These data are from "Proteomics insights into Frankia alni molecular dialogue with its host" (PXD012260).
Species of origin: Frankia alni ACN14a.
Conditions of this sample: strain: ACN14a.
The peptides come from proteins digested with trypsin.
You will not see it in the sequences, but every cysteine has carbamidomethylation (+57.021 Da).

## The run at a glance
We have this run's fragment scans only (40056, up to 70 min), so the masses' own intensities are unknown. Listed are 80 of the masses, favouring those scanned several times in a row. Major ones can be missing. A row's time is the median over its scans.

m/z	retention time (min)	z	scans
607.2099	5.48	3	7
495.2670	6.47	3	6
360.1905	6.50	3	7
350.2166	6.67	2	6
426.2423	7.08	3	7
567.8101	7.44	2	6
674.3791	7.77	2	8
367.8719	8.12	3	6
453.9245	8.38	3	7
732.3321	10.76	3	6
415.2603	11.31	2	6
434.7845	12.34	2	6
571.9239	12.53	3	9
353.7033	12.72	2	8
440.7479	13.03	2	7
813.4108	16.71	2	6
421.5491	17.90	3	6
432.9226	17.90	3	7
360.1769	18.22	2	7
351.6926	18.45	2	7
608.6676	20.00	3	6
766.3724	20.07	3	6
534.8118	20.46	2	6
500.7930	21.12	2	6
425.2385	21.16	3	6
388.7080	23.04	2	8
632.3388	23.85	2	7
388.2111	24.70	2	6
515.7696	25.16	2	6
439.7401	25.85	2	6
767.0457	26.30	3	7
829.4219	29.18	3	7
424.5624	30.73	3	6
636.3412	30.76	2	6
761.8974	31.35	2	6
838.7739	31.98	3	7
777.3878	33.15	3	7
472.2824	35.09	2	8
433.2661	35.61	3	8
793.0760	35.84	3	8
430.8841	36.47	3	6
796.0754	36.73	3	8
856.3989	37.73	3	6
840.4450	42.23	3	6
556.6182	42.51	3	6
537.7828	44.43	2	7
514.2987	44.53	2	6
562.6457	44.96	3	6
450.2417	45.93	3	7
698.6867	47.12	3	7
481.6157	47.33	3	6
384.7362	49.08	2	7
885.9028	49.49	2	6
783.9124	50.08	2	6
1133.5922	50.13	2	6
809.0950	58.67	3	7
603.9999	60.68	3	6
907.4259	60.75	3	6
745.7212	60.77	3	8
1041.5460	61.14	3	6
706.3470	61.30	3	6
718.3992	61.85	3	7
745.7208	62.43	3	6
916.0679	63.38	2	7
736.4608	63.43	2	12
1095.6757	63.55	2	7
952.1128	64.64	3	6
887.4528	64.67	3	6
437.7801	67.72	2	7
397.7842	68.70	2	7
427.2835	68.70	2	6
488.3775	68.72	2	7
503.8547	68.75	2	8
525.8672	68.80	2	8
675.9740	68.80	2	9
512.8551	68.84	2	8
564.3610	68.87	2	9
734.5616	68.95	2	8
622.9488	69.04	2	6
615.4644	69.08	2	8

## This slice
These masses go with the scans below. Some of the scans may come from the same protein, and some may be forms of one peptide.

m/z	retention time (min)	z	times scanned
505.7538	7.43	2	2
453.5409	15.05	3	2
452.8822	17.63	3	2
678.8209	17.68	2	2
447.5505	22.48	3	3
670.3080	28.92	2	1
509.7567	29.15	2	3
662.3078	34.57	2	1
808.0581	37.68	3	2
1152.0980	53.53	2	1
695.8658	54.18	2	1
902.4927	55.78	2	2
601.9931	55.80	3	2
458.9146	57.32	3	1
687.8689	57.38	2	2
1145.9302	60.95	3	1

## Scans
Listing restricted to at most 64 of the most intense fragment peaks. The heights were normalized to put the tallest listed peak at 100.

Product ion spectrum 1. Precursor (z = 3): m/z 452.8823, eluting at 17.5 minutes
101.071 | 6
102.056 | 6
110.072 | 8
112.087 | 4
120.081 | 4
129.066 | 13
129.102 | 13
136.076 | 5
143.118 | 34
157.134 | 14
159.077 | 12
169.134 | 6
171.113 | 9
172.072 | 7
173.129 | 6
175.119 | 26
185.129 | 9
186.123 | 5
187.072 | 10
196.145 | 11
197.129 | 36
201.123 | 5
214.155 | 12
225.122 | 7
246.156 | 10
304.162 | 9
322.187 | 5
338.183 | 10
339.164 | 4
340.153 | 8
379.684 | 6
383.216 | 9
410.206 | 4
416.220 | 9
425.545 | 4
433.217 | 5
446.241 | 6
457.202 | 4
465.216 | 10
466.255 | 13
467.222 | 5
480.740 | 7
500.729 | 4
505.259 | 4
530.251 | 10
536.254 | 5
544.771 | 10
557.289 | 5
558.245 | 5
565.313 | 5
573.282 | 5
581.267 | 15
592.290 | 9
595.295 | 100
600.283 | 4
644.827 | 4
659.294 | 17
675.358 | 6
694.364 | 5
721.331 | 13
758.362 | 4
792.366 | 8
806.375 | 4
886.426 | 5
Peptide candidates:
1) QIDAGNVEM[+15.9949]HAR (99%)
Peak assignments: 175.119 = y1; 246.156 = y2; 383.216 = y3; 530.251 = y4; 659.294 = y5; 758.362 = y6; 379.684 = y6^2+; 465.216 = y8^2+; 558.245 = y10^2+; 466.255 = y4-CH4SO; 595.295 = y5-CH4SO; 694.364 = y6-CH4SO; 433.217 = y8-CH4SO^2+; 225.122 = b2-NH3; 339.164 = b3-H2O; 340.153 = b3-NH3; 410.206 = b4-H2O; 467.222 = b5-H2O; 581.267 = b6-H2O; 101.071 = a1; 214.155 = a2; 102.056 = imm(E); 110.072 = imm(H); 112.087 = imm(R-NH3)
Apparently also in the isolation window: LAESGMAAR, charge 2, m/z 453.23; its peaks: 185.129 = b2; 505.259 = y5; 592.290 = y6; 721.331 = y7; 792.366 = y8

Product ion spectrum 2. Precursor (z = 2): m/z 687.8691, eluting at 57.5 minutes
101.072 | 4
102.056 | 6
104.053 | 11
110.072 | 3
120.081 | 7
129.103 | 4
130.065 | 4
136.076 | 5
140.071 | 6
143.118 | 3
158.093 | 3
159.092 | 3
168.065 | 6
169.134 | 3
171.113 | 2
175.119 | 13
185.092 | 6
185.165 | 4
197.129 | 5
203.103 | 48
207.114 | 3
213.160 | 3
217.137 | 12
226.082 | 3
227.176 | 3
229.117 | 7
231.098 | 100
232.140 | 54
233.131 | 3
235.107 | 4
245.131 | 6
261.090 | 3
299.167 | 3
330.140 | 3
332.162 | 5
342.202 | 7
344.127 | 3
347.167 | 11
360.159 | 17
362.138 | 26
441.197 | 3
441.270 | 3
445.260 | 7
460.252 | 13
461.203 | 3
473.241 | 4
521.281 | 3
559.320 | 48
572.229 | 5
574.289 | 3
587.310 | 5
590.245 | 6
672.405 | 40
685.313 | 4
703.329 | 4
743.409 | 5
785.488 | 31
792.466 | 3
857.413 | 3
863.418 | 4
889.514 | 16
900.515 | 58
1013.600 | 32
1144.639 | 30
Peptide candidates:
1) TEMLDLIVIDGR (99%)
Peak assignments: 175.119 = y1; 232.140 = y2; 347.167 = y3; 460.252 = y4; 559.320 = y5; 672.405 = y6; 785.488 = y7; 900.515 = y8; 1013.600 = y9; 1144.639 = y10; 231.098 = b2; 362.138 = b3; 590.245 = b5; 703.329 = b6; 158.093 = y1-NH3; 330.140 = y3-NH3; 344.127 = b3-H2O; 203.103 = a2; 185.165 = int. IV-CO; 213.160 = int. IV; 217.137 = int. ML-CO; 227.176 = int. LI; 229.117 = int. LD; 245.131 = int. ML; 261.090 = int. EM; 342.202 = int. LDL; 360.159 = int. MLD; 441.270 = int. DLIV; 473.241 = int. MLDL; 102.056 = imm(E); 104.053 = imm(M)

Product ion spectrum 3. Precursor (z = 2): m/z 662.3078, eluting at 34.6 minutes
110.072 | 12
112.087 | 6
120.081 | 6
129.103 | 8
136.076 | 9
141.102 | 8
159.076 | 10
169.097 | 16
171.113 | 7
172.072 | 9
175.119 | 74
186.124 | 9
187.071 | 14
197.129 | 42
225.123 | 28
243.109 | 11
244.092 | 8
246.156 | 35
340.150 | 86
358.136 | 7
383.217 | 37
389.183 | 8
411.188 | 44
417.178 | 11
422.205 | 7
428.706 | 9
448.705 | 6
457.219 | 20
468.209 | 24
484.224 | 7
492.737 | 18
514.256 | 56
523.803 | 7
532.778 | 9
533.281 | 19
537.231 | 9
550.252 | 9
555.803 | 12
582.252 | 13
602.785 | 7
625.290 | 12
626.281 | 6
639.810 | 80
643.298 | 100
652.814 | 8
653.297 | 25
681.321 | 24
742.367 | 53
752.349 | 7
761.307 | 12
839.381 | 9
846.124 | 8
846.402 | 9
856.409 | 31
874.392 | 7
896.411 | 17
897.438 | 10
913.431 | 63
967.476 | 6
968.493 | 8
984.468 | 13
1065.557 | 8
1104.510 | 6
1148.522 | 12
Against scan 1, the neutral mass is about 33.02 Da lighter. Shared peaks include that scan's y1, y2 and y3.
Peptide candidates:
1) [-17.0265]-QIDAGNVEMHAR (99%)
Peak assignments: 175.119 = y1; 246.156 = y2; 383.217 = y3; 514.256 = y4; 643.298 = y5; 742.367 = y6; 856.409 = y7; 428.706 = y7^2+; 913.431 = y8; 457.219 = y8^2+; 984.468 = y9; 492.737 = y9^2+; 550.252 = y10^2+; 225.123 = b2; 340.150 = b3; 411.188 = b4; 468.209 = b5; 582.252 = b6; 681.321 = b7; 625.290 = y5-H2O; 839.381 = y7-NH3; 896.411 = y8-NH3; 448.705 = y8-NH3^2+; 484.224 = y9-NH3^2+; 197.129 = a2; 159.076 = int. DA-CO; 172.072 = int. GN; 187.071 = int. DA; 243.109 = int. AGN; 244.092 = int. DAG; 358.136 = int. DAGN; 110.072 = imm(H); 112.087 = imm(R-NH3)

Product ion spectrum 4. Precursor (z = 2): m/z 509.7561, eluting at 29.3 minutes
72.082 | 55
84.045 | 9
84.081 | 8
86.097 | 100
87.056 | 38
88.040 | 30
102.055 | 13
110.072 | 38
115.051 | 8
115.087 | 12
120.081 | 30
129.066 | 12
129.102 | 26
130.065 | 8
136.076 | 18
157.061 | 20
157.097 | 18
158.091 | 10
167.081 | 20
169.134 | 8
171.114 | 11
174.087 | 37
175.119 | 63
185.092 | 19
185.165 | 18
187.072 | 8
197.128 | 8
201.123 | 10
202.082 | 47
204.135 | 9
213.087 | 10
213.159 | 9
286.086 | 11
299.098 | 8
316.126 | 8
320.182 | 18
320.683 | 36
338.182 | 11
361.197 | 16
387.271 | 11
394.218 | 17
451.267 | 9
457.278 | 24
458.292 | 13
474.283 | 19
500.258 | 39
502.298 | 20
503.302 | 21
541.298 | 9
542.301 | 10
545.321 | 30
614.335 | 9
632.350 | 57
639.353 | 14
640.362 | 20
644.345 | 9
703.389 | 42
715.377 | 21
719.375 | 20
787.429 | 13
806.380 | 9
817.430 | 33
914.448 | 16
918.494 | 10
Peptide candidates:
1) NSNASAIWR (99%)
Peak assignments: 175.119 = y1; 361.197 = y2; 474.283 = y3; 545.321 = y4; 632.350 = y5; 703.389 = y6; 817.430 = y7; 202.082 = b2; 316.126 = b3; 158.091 = y1-NH3; 614.335 = y5-H2O; 299.098 = b3-NH3; 87.056 = a1; 174.087 = a2; 86.097 = imm(L/I)

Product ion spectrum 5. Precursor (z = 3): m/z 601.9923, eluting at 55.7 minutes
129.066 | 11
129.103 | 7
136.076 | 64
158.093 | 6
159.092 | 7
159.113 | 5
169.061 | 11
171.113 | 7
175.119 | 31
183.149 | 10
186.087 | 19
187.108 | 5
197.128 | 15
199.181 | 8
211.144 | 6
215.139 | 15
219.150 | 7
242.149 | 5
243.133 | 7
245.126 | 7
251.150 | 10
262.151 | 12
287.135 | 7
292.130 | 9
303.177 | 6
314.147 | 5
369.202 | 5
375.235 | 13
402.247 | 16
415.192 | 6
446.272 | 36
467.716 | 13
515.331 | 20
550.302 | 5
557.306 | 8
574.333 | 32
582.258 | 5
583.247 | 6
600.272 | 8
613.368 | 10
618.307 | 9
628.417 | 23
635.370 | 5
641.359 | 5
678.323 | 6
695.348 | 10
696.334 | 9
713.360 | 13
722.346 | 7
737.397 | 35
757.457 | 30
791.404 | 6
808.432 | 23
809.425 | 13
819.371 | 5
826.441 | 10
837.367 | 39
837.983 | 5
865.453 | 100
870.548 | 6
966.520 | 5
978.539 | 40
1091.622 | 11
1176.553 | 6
Peptide candidates:
1) GQTGQQLLIGAYQALSR (90%)
Peak assignments: 175.119 = y1; 262.151 = y2; 375.235 = y3; 446.272 = y4; 574.333 = y5; 737.397 = y6; 369.202 = y6^2+; 808.432 = y7; 865.453 = y8; 978.539 = y9; 1091.622 = y10; 186.087 = b2; 287.135 = b3; 600.272 = b6; 713.360 = b7; 826.441 = b8; 245.126 = y2-NH3; 557.306 = y5-NH3; 791.404 = y7-NH3; 169.061 = b2-NH3; 582.258 = b6-H2O; 583.247 = b6-NH3; 695.348 = b7-H2O; 696.334 = b7-NH3; 158.093 = a2; 129.066 = int. GA; 171.113 = int. IG; 242.149 = int. QL; 292.130 = int. YQ; 314.147 = int. GQQ; 415.192 = int. QTGQ; 136.076 = imm(Y)

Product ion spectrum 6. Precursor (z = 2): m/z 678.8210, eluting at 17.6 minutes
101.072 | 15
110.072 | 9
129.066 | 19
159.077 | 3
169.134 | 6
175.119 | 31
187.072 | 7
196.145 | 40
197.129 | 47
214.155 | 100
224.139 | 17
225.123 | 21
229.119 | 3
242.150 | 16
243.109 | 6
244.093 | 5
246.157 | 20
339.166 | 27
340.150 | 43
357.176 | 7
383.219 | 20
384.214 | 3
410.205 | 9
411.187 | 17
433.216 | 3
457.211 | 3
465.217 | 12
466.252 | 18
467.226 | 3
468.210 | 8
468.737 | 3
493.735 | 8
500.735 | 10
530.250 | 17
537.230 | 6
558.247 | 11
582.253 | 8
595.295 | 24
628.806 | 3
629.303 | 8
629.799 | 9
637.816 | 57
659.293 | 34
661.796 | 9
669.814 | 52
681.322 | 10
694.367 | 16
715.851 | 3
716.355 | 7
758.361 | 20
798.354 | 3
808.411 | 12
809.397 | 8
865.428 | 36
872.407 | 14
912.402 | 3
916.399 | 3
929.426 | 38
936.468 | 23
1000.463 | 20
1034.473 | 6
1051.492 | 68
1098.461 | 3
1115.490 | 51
The same neutral mass as scan 1, at another charge and at about the same time. The peaks in common include that scan's y1, y2, y3, y4, y5, y6, y8^2+ and y10^2+.
Peptide candidates:
1) QIDAGNVEM[+15.9949]HAR (99%)
Peak assignments: 175.119 = y1; 246.157 = y2; 383.219 = y3; 530.250 = y4; 659.293 = y5; 758.361 = y6; 872.407 = y7; 929.426 = y8; 465.217 = y8^2+; 1000.463 = y9; 500.735 = y9^2+; 1115.490 = y10; 558.247 = y10^2+; 242.150 = b2; 357.176 = b3; 466.252 = y4-CH4SO; 595.295 = y5-CH4SO; 694.367 = y6-CH4SO; 808.411 = y7-CH4SO; 865.428 = y8-CH4SO; 912.402 = y8-NH3; 433.216 = y8-CH4SO^2+; 936.468 = y9-CH4SO; 468.737 = y9-CH4SO^2+; 1051.492 = y10-CH4SO; 1098.461 = y10-NH3; 224.139 = b2-H2O; 225.123 = b2-NH3; 339.166 = b3-H2O; 340.150 = b3-NH3; 410.205 = b4-H2O; 411.187 = b4-NH3; 467.226 = b5-H2O; 468.210 = b5-NH3; 582.253 = b6-NH3; 681.322 = b7-NH3; 101.072 = a1; 214.155 = a2; 669.814 = precursor-H2O^2+; 129.066 = int. AG; 159.077 = int. DA-CO; 187.072 = int. DA; 229.119 = int. ID; 243.109 = int. AGN; 244.093 = int. DAG; 110.072 = imm(H)

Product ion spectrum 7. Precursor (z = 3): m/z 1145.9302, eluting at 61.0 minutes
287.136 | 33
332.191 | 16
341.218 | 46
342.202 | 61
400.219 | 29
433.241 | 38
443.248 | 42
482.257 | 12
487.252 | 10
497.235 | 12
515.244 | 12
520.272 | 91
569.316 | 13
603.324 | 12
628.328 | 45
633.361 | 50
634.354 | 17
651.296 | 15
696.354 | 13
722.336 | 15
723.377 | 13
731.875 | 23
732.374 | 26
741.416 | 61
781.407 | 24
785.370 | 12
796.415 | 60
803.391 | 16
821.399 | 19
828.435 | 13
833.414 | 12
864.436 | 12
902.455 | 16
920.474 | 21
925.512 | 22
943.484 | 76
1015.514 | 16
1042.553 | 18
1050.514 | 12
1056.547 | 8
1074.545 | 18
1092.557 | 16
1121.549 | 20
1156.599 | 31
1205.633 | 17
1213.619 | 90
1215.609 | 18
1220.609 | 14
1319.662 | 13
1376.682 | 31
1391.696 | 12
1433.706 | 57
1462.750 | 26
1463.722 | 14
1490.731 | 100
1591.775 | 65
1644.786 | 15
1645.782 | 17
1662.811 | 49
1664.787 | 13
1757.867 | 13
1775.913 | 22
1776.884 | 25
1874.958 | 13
Peptide candidates:
1) DLITGQISTYIADAVVLATGGYGNVFYLSTNAK (99%)
Peak assignments: 332.191 = y3; 433.241 = y4; 520.272 = y5; 633.361 = y6; 796.415 = y7; 943.484 = y8; 1042.553 = y9; 1156.599 = y10; 1213.619 = y11; 1376.682 = y12; 1433.706 = y13; 1490.731 = y14; 1591.775 = y15; 1662.811 = y16; 1775.913 = y17; 1874.958 = y18; 342.202 = b3; 443.248 = b4; 628.328 = b6; 741.416 = b7; 828.435 = b8; 1092.557 = b10; 1205.633 = b11; 1391.696 = b13; 1462.750 = b14; 1644.786 = y16-H2O; 1645.782 = y16-NH3; 1757.867 = y17-H2O; 482.257 = b5-H2O; 1074.545 = b10-H2O; 287.136 = int. TGQ; 400.219 = int. ITGQ

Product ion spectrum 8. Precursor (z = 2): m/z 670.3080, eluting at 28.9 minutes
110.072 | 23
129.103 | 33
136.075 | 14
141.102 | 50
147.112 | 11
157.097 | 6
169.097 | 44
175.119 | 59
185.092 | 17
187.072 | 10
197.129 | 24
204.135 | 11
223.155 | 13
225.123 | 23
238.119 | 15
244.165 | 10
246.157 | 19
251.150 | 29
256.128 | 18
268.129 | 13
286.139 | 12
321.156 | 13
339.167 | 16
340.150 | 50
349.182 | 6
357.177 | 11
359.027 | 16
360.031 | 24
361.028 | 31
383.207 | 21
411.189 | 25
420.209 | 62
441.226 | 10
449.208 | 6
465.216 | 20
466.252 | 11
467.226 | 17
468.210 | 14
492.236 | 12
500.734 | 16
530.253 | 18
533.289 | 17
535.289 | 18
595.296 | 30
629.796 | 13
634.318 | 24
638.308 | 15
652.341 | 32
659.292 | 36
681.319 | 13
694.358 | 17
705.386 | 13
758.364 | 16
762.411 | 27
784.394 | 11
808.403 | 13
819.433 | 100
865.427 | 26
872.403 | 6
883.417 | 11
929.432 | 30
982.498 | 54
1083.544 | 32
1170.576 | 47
Against scan 3, this peptide measures about 16.00 Da heavier. Shared peaks include scan 3's b2, b3, b4, b5, b7, y1 and y2. Shifted by that mass: that scan's y4 to 530.253, y5 to 659.292, y6 to 758.364, y7 to 872.403, y8 to 929.432.
Peptide candidates:
1) [-17.0265]-QIDAGNVEM[+15.9949]HAR (99%)
Peak assignments: 175.119 = y1; 246.157 = y2; 530.253 = y4; 659.292 = y5; 758.364 = y6; 872.403 = y7; 929.432 = y8; 465.216 = y8^2+; 500.734 = y9^2+; 225.123 = b2; 340.150 = b3; 411.189 = b4; 468.210 = b5; 681.319 = b7; 466.252 = y4-CH4SO; 595.296 = y5-CH4SO; 808.403 = y7-CH4SO; 865.427 = y8-CH4SO; 197.129 = a2; 638.308 = precursor-CH4SO^2+; 110.072 = imm(H)
Apparently also in the isolation window: APSTYGGGLSVSSR, charge 2, m/z 669.84; its peaks: 169.097 = b2; 256.128 = b3; 349.182 = y3; 357.177 = b4; 705.386 = y7; 762.411 = y8; 819.433 = y9; 982.498 = y10; 1083.544 = y11; 1170.576 = y12

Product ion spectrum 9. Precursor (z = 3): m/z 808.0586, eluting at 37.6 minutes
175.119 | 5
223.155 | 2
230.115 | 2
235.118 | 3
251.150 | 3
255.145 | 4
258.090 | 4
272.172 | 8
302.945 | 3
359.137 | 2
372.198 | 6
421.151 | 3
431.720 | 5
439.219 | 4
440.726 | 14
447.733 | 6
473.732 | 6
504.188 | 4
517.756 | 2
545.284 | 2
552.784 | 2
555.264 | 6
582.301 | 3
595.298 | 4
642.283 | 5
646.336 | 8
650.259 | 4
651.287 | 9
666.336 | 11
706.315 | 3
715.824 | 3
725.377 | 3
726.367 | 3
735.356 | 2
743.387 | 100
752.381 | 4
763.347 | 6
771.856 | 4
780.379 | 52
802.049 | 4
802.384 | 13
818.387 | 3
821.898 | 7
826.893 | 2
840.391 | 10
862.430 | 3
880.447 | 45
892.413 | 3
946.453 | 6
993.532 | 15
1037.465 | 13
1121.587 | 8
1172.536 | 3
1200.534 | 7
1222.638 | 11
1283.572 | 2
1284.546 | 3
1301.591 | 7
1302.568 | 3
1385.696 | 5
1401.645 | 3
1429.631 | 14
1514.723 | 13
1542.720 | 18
Peptide candidates:
1) RGAYFANPCYTQIHPTCIPR (99%)
Peak assignments: 175.119 = y1; 272.172 = y2; 545.284 = y4; 646.336 = y5; 743.387 = y6; 372.198 = y6^2+; 880.447 = y7; 440.726 = y7^2+; 993.532 = y8; 1121.587 = y9; 1222.638 = y10; 1385.696 = y11; 821.898 = y13^2+; 595.298 = b5; 666.336 = b6; 780.379 = b7; 439.219 = b8^2+; 1037.465 = b9; 1200.534 = b10; 651.287 = b11^2+; 1429.631 = b12; 1542.720 = b13; 771.856 = b13^2+; 840.391 = b14^2+; 255.145 = y2-NH3; 725.377 = y6-H2O; 726.367 = y6-NH3; 862.430 = y7-H2O; 431.720 = y7-H2O^2+; 552.784 = y9-NH3^2+; 763.347 = b7-NH3; 1283.572 = b11-H2O; 1284.546 = b11-NH3; 642.283 = b11-H2O^2+; 706.315 = b12-H2O^2+; 752.381 = a7; 1172.536 = a10; 1401.645 = a12; 1514.723 = a13; 802.049 = precursor-H2O^3+; 802.384 = precursor-NH3^3+; 223.155 = int. IH-CO; 230.115 = int. TQ; 235.118 = int. HP; 251.150 = int. IH; 258.090 = int. PC; 359.137 = int. PTC; 421.151 = int. PCY; 650.259 = int. PCYTQ

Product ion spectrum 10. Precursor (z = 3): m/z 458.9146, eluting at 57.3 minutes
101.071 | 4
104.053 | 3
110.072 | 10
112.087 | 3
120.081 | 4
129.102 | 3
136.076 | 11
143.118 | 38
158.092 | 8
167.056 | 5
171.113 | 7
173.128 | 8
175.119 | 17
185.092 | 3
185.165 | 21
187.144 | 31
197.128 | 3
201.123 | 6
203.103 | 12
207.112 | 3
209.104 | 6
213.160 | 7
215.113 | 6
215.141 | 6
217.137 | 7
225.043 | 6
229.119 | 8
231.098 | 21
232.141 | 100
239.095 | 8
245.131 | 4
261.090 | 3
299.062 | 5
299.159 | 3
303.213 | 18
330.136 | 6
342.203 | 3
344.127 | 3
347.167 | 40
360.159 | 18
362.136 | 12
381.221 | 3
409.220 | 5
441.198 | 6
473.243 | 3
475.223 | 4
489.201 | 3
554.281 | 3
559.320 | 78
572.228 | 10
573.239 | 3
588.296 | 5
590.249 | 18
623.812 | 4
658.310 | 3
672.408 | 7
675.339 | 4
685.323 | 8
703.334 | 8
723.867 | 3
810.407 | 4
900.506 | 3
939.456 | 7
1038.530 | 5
Same neutral mass as scan 2, at another charge and at about the same time. Recurring here: that scan's b3, b5, b6, y1, y2, y3, y5 and y6.
Peptide candidates:
1) TEMLDLIVIDGR (99%)
Peak assignments: 175.119 = y1; 232.141 = y2; 347.167 = y3; 559.320 = y5; 672.408 = y6; 231.098 = b2; 362.136 = b3; 475.223 = b4; 590.249 = b5; 703.334 = b6; 158.092 = y1-NH3; 215.113 = y2-NH3; 344.127 = b3-H2O; 685.323 = b6-H2O; 203.103 = a2; 675.339 = a6; 185.165 = int. IV-CO; 201.123 = int. LD-CO; 213.160 = int. IV; 217.137 = int. ML-CO; 229.119 = int. LD; 245.131 = int. ML; 261.090 = int. EM; 342.203 = int. LDL; 360.159 = int. MLD; 473.243 = int. MLDL; 489.201 = int. EMLD; 104.053 = imm(M); 112.087 = imm(R-NH3)

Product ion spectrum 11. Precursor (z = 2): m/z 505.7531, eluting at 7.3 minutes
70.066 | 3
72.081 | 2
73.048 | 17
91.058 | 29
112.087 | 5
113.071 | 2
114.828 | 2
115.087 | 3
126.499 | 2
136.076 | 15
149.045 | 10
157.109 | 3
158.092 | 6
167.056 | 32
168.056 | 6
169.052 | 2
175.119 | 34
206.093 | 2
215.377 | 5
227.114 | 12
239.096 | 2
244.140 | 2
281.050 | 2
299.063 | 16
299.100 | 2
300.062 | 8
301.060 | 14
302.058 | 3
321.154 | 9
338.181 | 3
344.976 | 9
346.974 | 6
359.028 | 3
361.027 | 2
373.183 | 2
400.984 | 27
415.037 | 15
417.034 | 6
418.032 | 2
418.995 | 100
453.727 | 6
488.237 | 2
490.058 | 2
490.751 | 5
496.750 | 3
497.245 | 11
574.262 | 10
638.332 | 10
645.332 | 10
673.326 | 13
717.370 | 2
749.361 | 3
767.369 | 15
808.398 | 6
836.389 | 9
Peptide candidates:
1) SRESNVYR (99%)
Peak assignments: 175.119 = y1; 338.181 = y2; 638.332 = y5; 767.369 = y6; 244.140 = b2; 373.183 = b3; 574.262 = b5; 673.326 = b6; 836.389 = b7; 157.109 = y1-H2O; 158.092 = y1-NH3; 321.154 = y2-NH3; 749.361 = y6-H2O; 453.727 = y7-NH3^2+; 227.114 = b2-NH3; 645.332 = a6; 808.398 = a7; 496.750 = precursor-H2O^2+; 497.245 = precursor-NH3^2+; 72.081 = imm(V); 112.087 = imm(R-NH3); 136.076 = imm(Y)

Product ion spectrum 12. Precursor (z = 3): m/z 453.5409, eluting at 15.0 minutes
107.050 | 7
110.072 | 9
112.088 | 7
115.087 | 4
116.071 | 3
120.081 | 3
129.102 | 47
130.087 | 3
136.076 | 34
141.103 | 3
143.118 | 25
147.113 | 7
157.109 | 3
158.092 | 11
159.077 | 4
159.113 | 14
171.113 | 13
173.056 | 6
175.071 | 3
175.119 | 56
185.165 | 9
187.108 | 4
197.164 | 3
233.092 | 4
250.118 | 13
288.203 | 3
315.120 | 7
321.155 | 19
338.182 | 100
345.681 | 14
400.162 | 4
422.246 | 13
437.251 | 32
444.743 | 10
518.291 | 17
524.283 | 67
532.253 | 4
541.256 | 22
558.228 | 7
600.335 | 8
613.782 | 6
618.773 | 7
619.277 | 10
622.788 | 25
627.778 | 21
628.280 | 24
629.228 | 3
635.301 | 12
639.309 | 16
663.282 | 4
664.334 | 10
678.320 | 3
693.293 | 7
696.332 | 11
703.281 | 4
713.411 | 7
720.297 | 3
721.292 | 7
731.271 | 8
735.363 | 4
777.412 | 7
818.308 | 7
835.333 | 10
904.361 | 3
Peptide candidates:
1) NYRNDGDSVYR (99%)
Peak assignments: 175.119 = y1; 338.182 = y2; 437.251 = y3; 524.283 = y4; 639.309 = y5; 696.332 = y6; 541.256 = y9^2+; 622.788 = y10^2+; 663.282 = b5; 835.333 = b7; 157.109 = y1-H2O; 158.092 = y1-NH3; 321.155 = y2-NH3; 678.320 = y6-H2O; 532.253 = y9-H2O^2+; 613.782 = y10-H2O^2+; 703.281 = b6-NH3; 818.308 = b7-NH3; 904.361 = b8-H2O; 250.118 = a2; 159.113 = int. SV-CO; 173.056 = int. DG; 187.108 = int. SV; 112.088 = imm(R-NH3); 136.076 = imm(Y)

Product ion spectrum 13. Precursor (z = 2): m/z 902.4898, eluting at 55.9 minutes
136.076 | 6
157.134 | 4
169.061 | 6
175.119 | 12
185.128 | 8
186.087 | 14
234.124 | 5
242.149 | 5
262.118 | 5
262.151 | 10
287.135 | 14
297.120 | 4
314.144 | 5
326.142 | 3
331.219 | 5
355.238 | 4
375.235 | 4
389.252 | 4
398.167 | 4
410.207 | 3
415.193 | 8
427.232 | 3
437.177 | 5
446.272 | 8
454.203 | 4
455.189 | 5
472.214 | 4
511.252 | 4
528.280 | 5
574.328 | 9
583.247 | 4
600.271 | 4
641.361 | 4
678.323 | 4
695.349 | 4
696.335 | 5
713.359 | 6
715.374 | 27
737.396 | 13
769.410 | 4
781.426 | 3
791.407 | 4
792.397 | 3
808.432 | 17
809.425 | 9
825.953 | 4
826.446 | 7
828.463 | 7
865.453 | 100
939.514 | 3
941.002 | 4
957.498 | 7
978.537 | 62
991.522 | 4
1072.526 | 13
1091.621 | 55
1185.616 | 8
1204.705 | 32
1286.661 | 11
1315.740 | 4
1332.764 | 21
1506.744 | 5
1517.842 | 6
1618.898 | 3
Same neutral mass as scan 5, in a different charge state and at about the same time. The peaks in common include scan 5's y3, y4, y5, y6, y7, y8, y9 and y10.
Peptide candidates:
1) GQTGQQLLIGAYQALSR (99%)
Peak assignments: 175.119 = y1; 262.151 = y2; 375.235 = y3; 446.272 = y4; 574.328 = y5; 737.396 = y6; 808.432 = y7; 865.453 = y8; 978.537 = y9; 1091.621 = y10; 1204.705 = y11; 1332.764 = y12; 1517.842 = y14; 1618.898 = y15; 186.087 = b2; 287.135 = b3; 472.214 = b5; 600.271 = b6; 713.359 = b7; 826.446 = b8; 791.407 = y7-NH3; 1315.740 = y12-NH3; 169.061 = b2-NH3; 326.142 = b4-H2O; 454.203 = b5-H2O; 455.189 = b5-NH3; 583.247 = b6-NH3; 695.349 = b7-H2O; 696.335 = b7-NH3; 157.134 = int. AL-CO; 185.128 = int. AL; 242.149 = int. QL; 314.144 = int. GQQ; 415.193 = int. QTGQ; 427.232 = int. GQQL; 136.076 = imm(Y)

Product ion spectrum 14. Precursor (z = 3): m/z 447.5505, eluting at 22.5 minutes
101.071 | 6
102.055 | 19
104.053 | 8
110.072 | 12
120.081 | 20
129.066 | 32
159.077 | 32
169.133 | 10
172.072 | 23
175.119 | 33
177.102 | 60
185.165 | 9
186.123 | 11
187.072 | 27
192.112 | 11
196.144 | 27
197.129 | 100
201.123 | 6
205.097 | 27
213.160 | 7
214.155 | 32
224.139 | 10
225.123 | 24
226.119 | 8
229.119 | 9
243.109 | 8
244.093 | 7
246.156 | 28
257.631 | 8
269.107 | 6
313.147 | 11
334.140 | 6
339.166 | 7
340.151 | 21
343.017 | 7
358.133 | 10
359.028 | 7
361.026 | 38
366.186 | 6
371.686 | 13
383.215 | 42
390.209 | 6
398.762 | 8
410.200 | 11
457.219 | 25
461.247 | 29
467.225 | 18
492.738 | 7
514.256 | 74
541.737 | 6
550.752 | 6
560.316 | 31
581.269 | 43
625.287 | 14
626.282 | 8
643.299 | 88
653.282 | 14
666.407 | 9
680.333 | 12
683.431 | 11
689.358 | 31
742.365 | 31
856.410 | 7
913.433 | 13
Compared with scan 1, the neutral mass is about 16.00 Da lighter. Recurring here: scan 1's y1, y2 and y3. Shifted by that mass, divided by the ion's charge: scan 1's y4 to 514.256, y5 to 643.299, y6 to 742.365, y6^2+ to 371.686, y8^2+ to 457.219.
Peptide candidates:
1) QIDAGNVEMHAR (99%)
Peak assignments: 175.119 = y1; 246.156 = y2; 383.215 = y3; 192.112 = y3^2+; 514.256 = y4; 257.631 = y4^2+; 643.299 = y5; 742.365 = y6; 371.686 = y6^2+; 856.410 = y7; 913.433 = y8; 457.219 = y8^2+; 492.738 = y9^2+; 366.186 = y3-NH3; 625.287 = y5-H2O; 313.147 = y5-H2O^2+; 541.737 = y10-NH3^2+; 224.139 = b2-H2O; 225.123 = b2-NH3; 339.166 = b3-H2O; 340.151 = b3-NH3; 410.200 = b4-H2O; 467.225 = b5-H2O; 581.269 = b6-H2O; 680.333 = b7-H2O; 101.071 = a1; 214.155 = a2; 129.066 = int. AG; 159.077 = int. DA-CO; 172.072 = int. GN; 187.072 = int. DA; 201.123 = int. ID-CO; 229.119 = int. ID; 243.109 = int. AGN; 244.093 = int. DAG; 269.107 = int. MH; 358.133 = int. DAGN; 102.055 = imm(E); 104.053 = imm(M); 110.072 = imm(H)

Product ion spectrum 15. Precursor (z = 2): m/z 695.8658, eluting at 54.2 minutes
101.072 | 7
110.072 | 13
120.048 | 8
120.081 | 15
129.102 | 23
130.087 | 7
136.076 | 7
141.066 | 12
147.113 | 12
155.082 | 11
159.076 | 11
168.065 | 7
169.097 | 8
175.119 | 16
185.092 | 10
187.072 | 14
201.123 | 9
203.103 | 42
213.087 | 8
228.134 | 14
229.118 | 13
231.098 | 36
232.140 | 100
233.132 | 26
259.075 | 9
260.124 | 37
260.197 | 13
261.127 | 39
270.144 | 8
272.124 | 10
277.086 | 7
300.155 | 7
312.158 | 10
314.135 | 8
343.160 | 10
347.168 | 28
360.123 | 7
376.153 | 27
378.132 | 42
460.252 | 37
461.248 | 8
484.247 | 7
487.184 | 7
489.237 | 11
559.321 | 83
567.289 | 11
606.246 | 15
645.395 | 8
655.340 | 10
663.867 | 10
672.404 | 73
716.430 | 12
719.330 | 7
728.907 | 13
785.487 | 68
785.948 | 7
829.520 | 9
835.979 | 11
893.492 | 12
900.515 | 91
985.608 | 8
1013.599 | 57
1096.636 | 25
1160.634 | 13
Relative to scan 2, this peptide measures about 15.99 Da heavier. The peaks in common include scan 2's y2, y3, y4, y5, y6, y7, y8 and y9. Shifted by that mass: scan 2's b3 to 378.132, b5 to 606.246, b6 to 719.330, y10 to 1160.634.
Peptide candidates:
1) TEM[+15.9949]LDLIVIDGR (99%)
Peak assignments: 175.119 = y1; 232.140 = y2; 347.168 = y3; 460.252 = y4; 559.321 = y5; 672.404 = y6; 785.487 = y7; 900.515 = y8; 1013.599 = y9; 1160.634 = y10; 231.098 = b2; 378.132 = b3; 606.246 = b5; 719.330 = b6; 1096.636 = y10-CH4SO; 213.087 = b2-H2O; 314.135 = b3-CH4SO; 360.123 = b3-H2O; 203.103 = a2; 663.867 = precursor-CH4SO^2+; 201.123 = int. LD-CO; 229.118 = int. LD; 233.132 = int. M[+15.9949]L-CO; 259.075 = int. EM[+15.9949]-H2O; 261.127 = int. M[+15.9949]L; 277.086 = int. EM[+15.9949]; 376.153 = int. M[+15.9949]LD; 489.237 = int. M[+15.9949]LDL
Apparently also in the isolation window: AGVDPATLTTTAGVLAAADKIK, charge 3, m/z 695.39; its peaks: 147.113 = y1; 228.134 = b3; 260.197 = y2; 343.160 = b4; 645.395 = y6; 716.430 = y7; 985.608 = y10

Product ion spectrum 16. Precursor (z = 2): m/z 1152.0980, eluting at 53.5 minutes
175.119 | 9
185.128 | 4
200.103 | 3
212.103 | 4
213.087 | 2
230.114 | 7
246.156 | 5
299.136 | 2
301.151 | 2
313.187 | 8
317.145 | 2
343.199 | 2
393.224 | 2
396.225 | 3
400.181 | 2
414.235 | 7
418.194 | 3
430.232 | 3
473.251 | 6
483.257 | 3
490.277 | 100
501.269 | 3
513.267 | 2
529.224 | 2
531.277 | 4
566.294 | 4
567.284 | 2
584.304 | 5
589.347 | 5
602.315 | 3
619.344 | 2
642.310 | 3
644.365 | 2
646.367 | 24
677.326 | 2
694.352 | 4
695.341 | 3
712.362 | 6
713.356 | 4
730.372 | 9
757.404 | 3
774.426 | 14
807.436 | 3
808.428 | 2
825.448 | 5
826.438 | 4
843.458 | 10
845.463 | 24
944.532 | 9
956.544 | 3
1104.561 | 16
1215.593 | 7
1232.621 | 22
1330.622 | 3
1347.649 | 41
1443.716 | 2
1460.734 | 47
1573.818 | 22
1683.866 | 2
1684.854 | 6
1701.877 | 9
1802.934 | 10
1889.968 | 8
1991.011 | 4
Peptide candidates:
1) LAQTSTQIIDQCVAQGVPFAR (99%)
Peak assignments: 175.119 = y1; 246.156 = y2; 393.224 = y3; 490.277 = y4; 589.347 = y5; 646.367 = y6; 774.426 = y7; 845.463 = y8; 944.532 = y9; 1104.561 = y10; 1232.621 = y11; 1347.649 = y12; 1460.734 = y13; 1573.818 = y14; 1701.877 = y15; 1802.934 = y16; 1889.968 = y17; 1991.011 = y18; 185.128 = b2; 313.187 = b3; 414.235 = b4; 501.269 = b5; 602.315 = b6; 730.372 = b7; 843.458 = b8; 956.544 = b9; 473.251 = y4-NH3; 757.404 = y7-NH3; 1215.593 = y11-NH3; 1330.622 = y12-NH3; 1443.716 = y13-NH3; 1683.866 = y15-H2O; 1684.854 = y15-NH3; 396.225 = b4-H2O; 483.257 = b5-H2O; 584.304 = b6-H2O; 712.362 = b7-H2O; 825.448 = b8-H2O; 826.438 = b8-NH3; 200.103 = int. AQ; 212.103 = int. QT-H2O; 230.114 = int. QT; 299.136 = int. QTS-H2O; 301.151 = int. AQT; 317.145 = int. QTS; 343.199 = int. TQI; 418.194 = int. QTST; 430.232 = int. STQI

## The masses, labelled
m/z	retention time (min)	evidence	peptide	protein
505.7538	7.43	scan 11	SRESNVYR	sdhA
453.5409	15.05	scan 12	NYRNDGDSVYR	sdhA
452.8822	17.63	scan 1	QIDAGNVEM[+15.9949]HAR	sdhA
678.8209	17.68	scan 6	QIDAGNVEM[+15.9949]HAR	sdhA
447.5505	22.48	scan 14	QIDAGNVEMHAR	sdhA
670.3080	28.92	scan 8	[-17.0265]-QIDAGNVEM[+15.9949]HAR	sdhA
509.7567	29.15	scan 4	NSNASAIWR	sdhA
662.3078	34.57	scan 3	[-17.0265]-QIDAGNVEMHAR	sdhA
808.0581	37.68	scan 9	RGAYFANPCYTQIHPTCIPR	sdhA
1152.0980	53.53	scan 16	LAQTSTQIIDQCVAQGVPFAR	sdhA
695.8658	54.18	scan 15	TEM[+15.9949]LDLIVIDGR	sdhA
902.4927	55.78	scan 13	GQTGQQLLIGAYQALSR	sdhA
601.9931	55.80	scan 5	GQTGQQLLIGAYQALSR	sdhA
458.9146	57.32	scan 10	TEMLDLIVIDGR	sdhA
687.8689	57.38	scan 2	TEMLDLIVIDGR	sdhA
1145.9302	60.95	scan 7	DLITGQISTYIADAVVLATGGYGNVFYLSTNAK	sdhA

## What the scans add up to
- Scans 1, 2, 3, 4, 5, 6, 7, 8, 9, 10, 11, 12, 13, 14, 15 and 16: 9 peptides of succinate dehydrogenase (sdhA, Q0RE27). These scans cover residues 93-103, 116-144, 168-208, 216-257 and 261-280 of its 645 residues.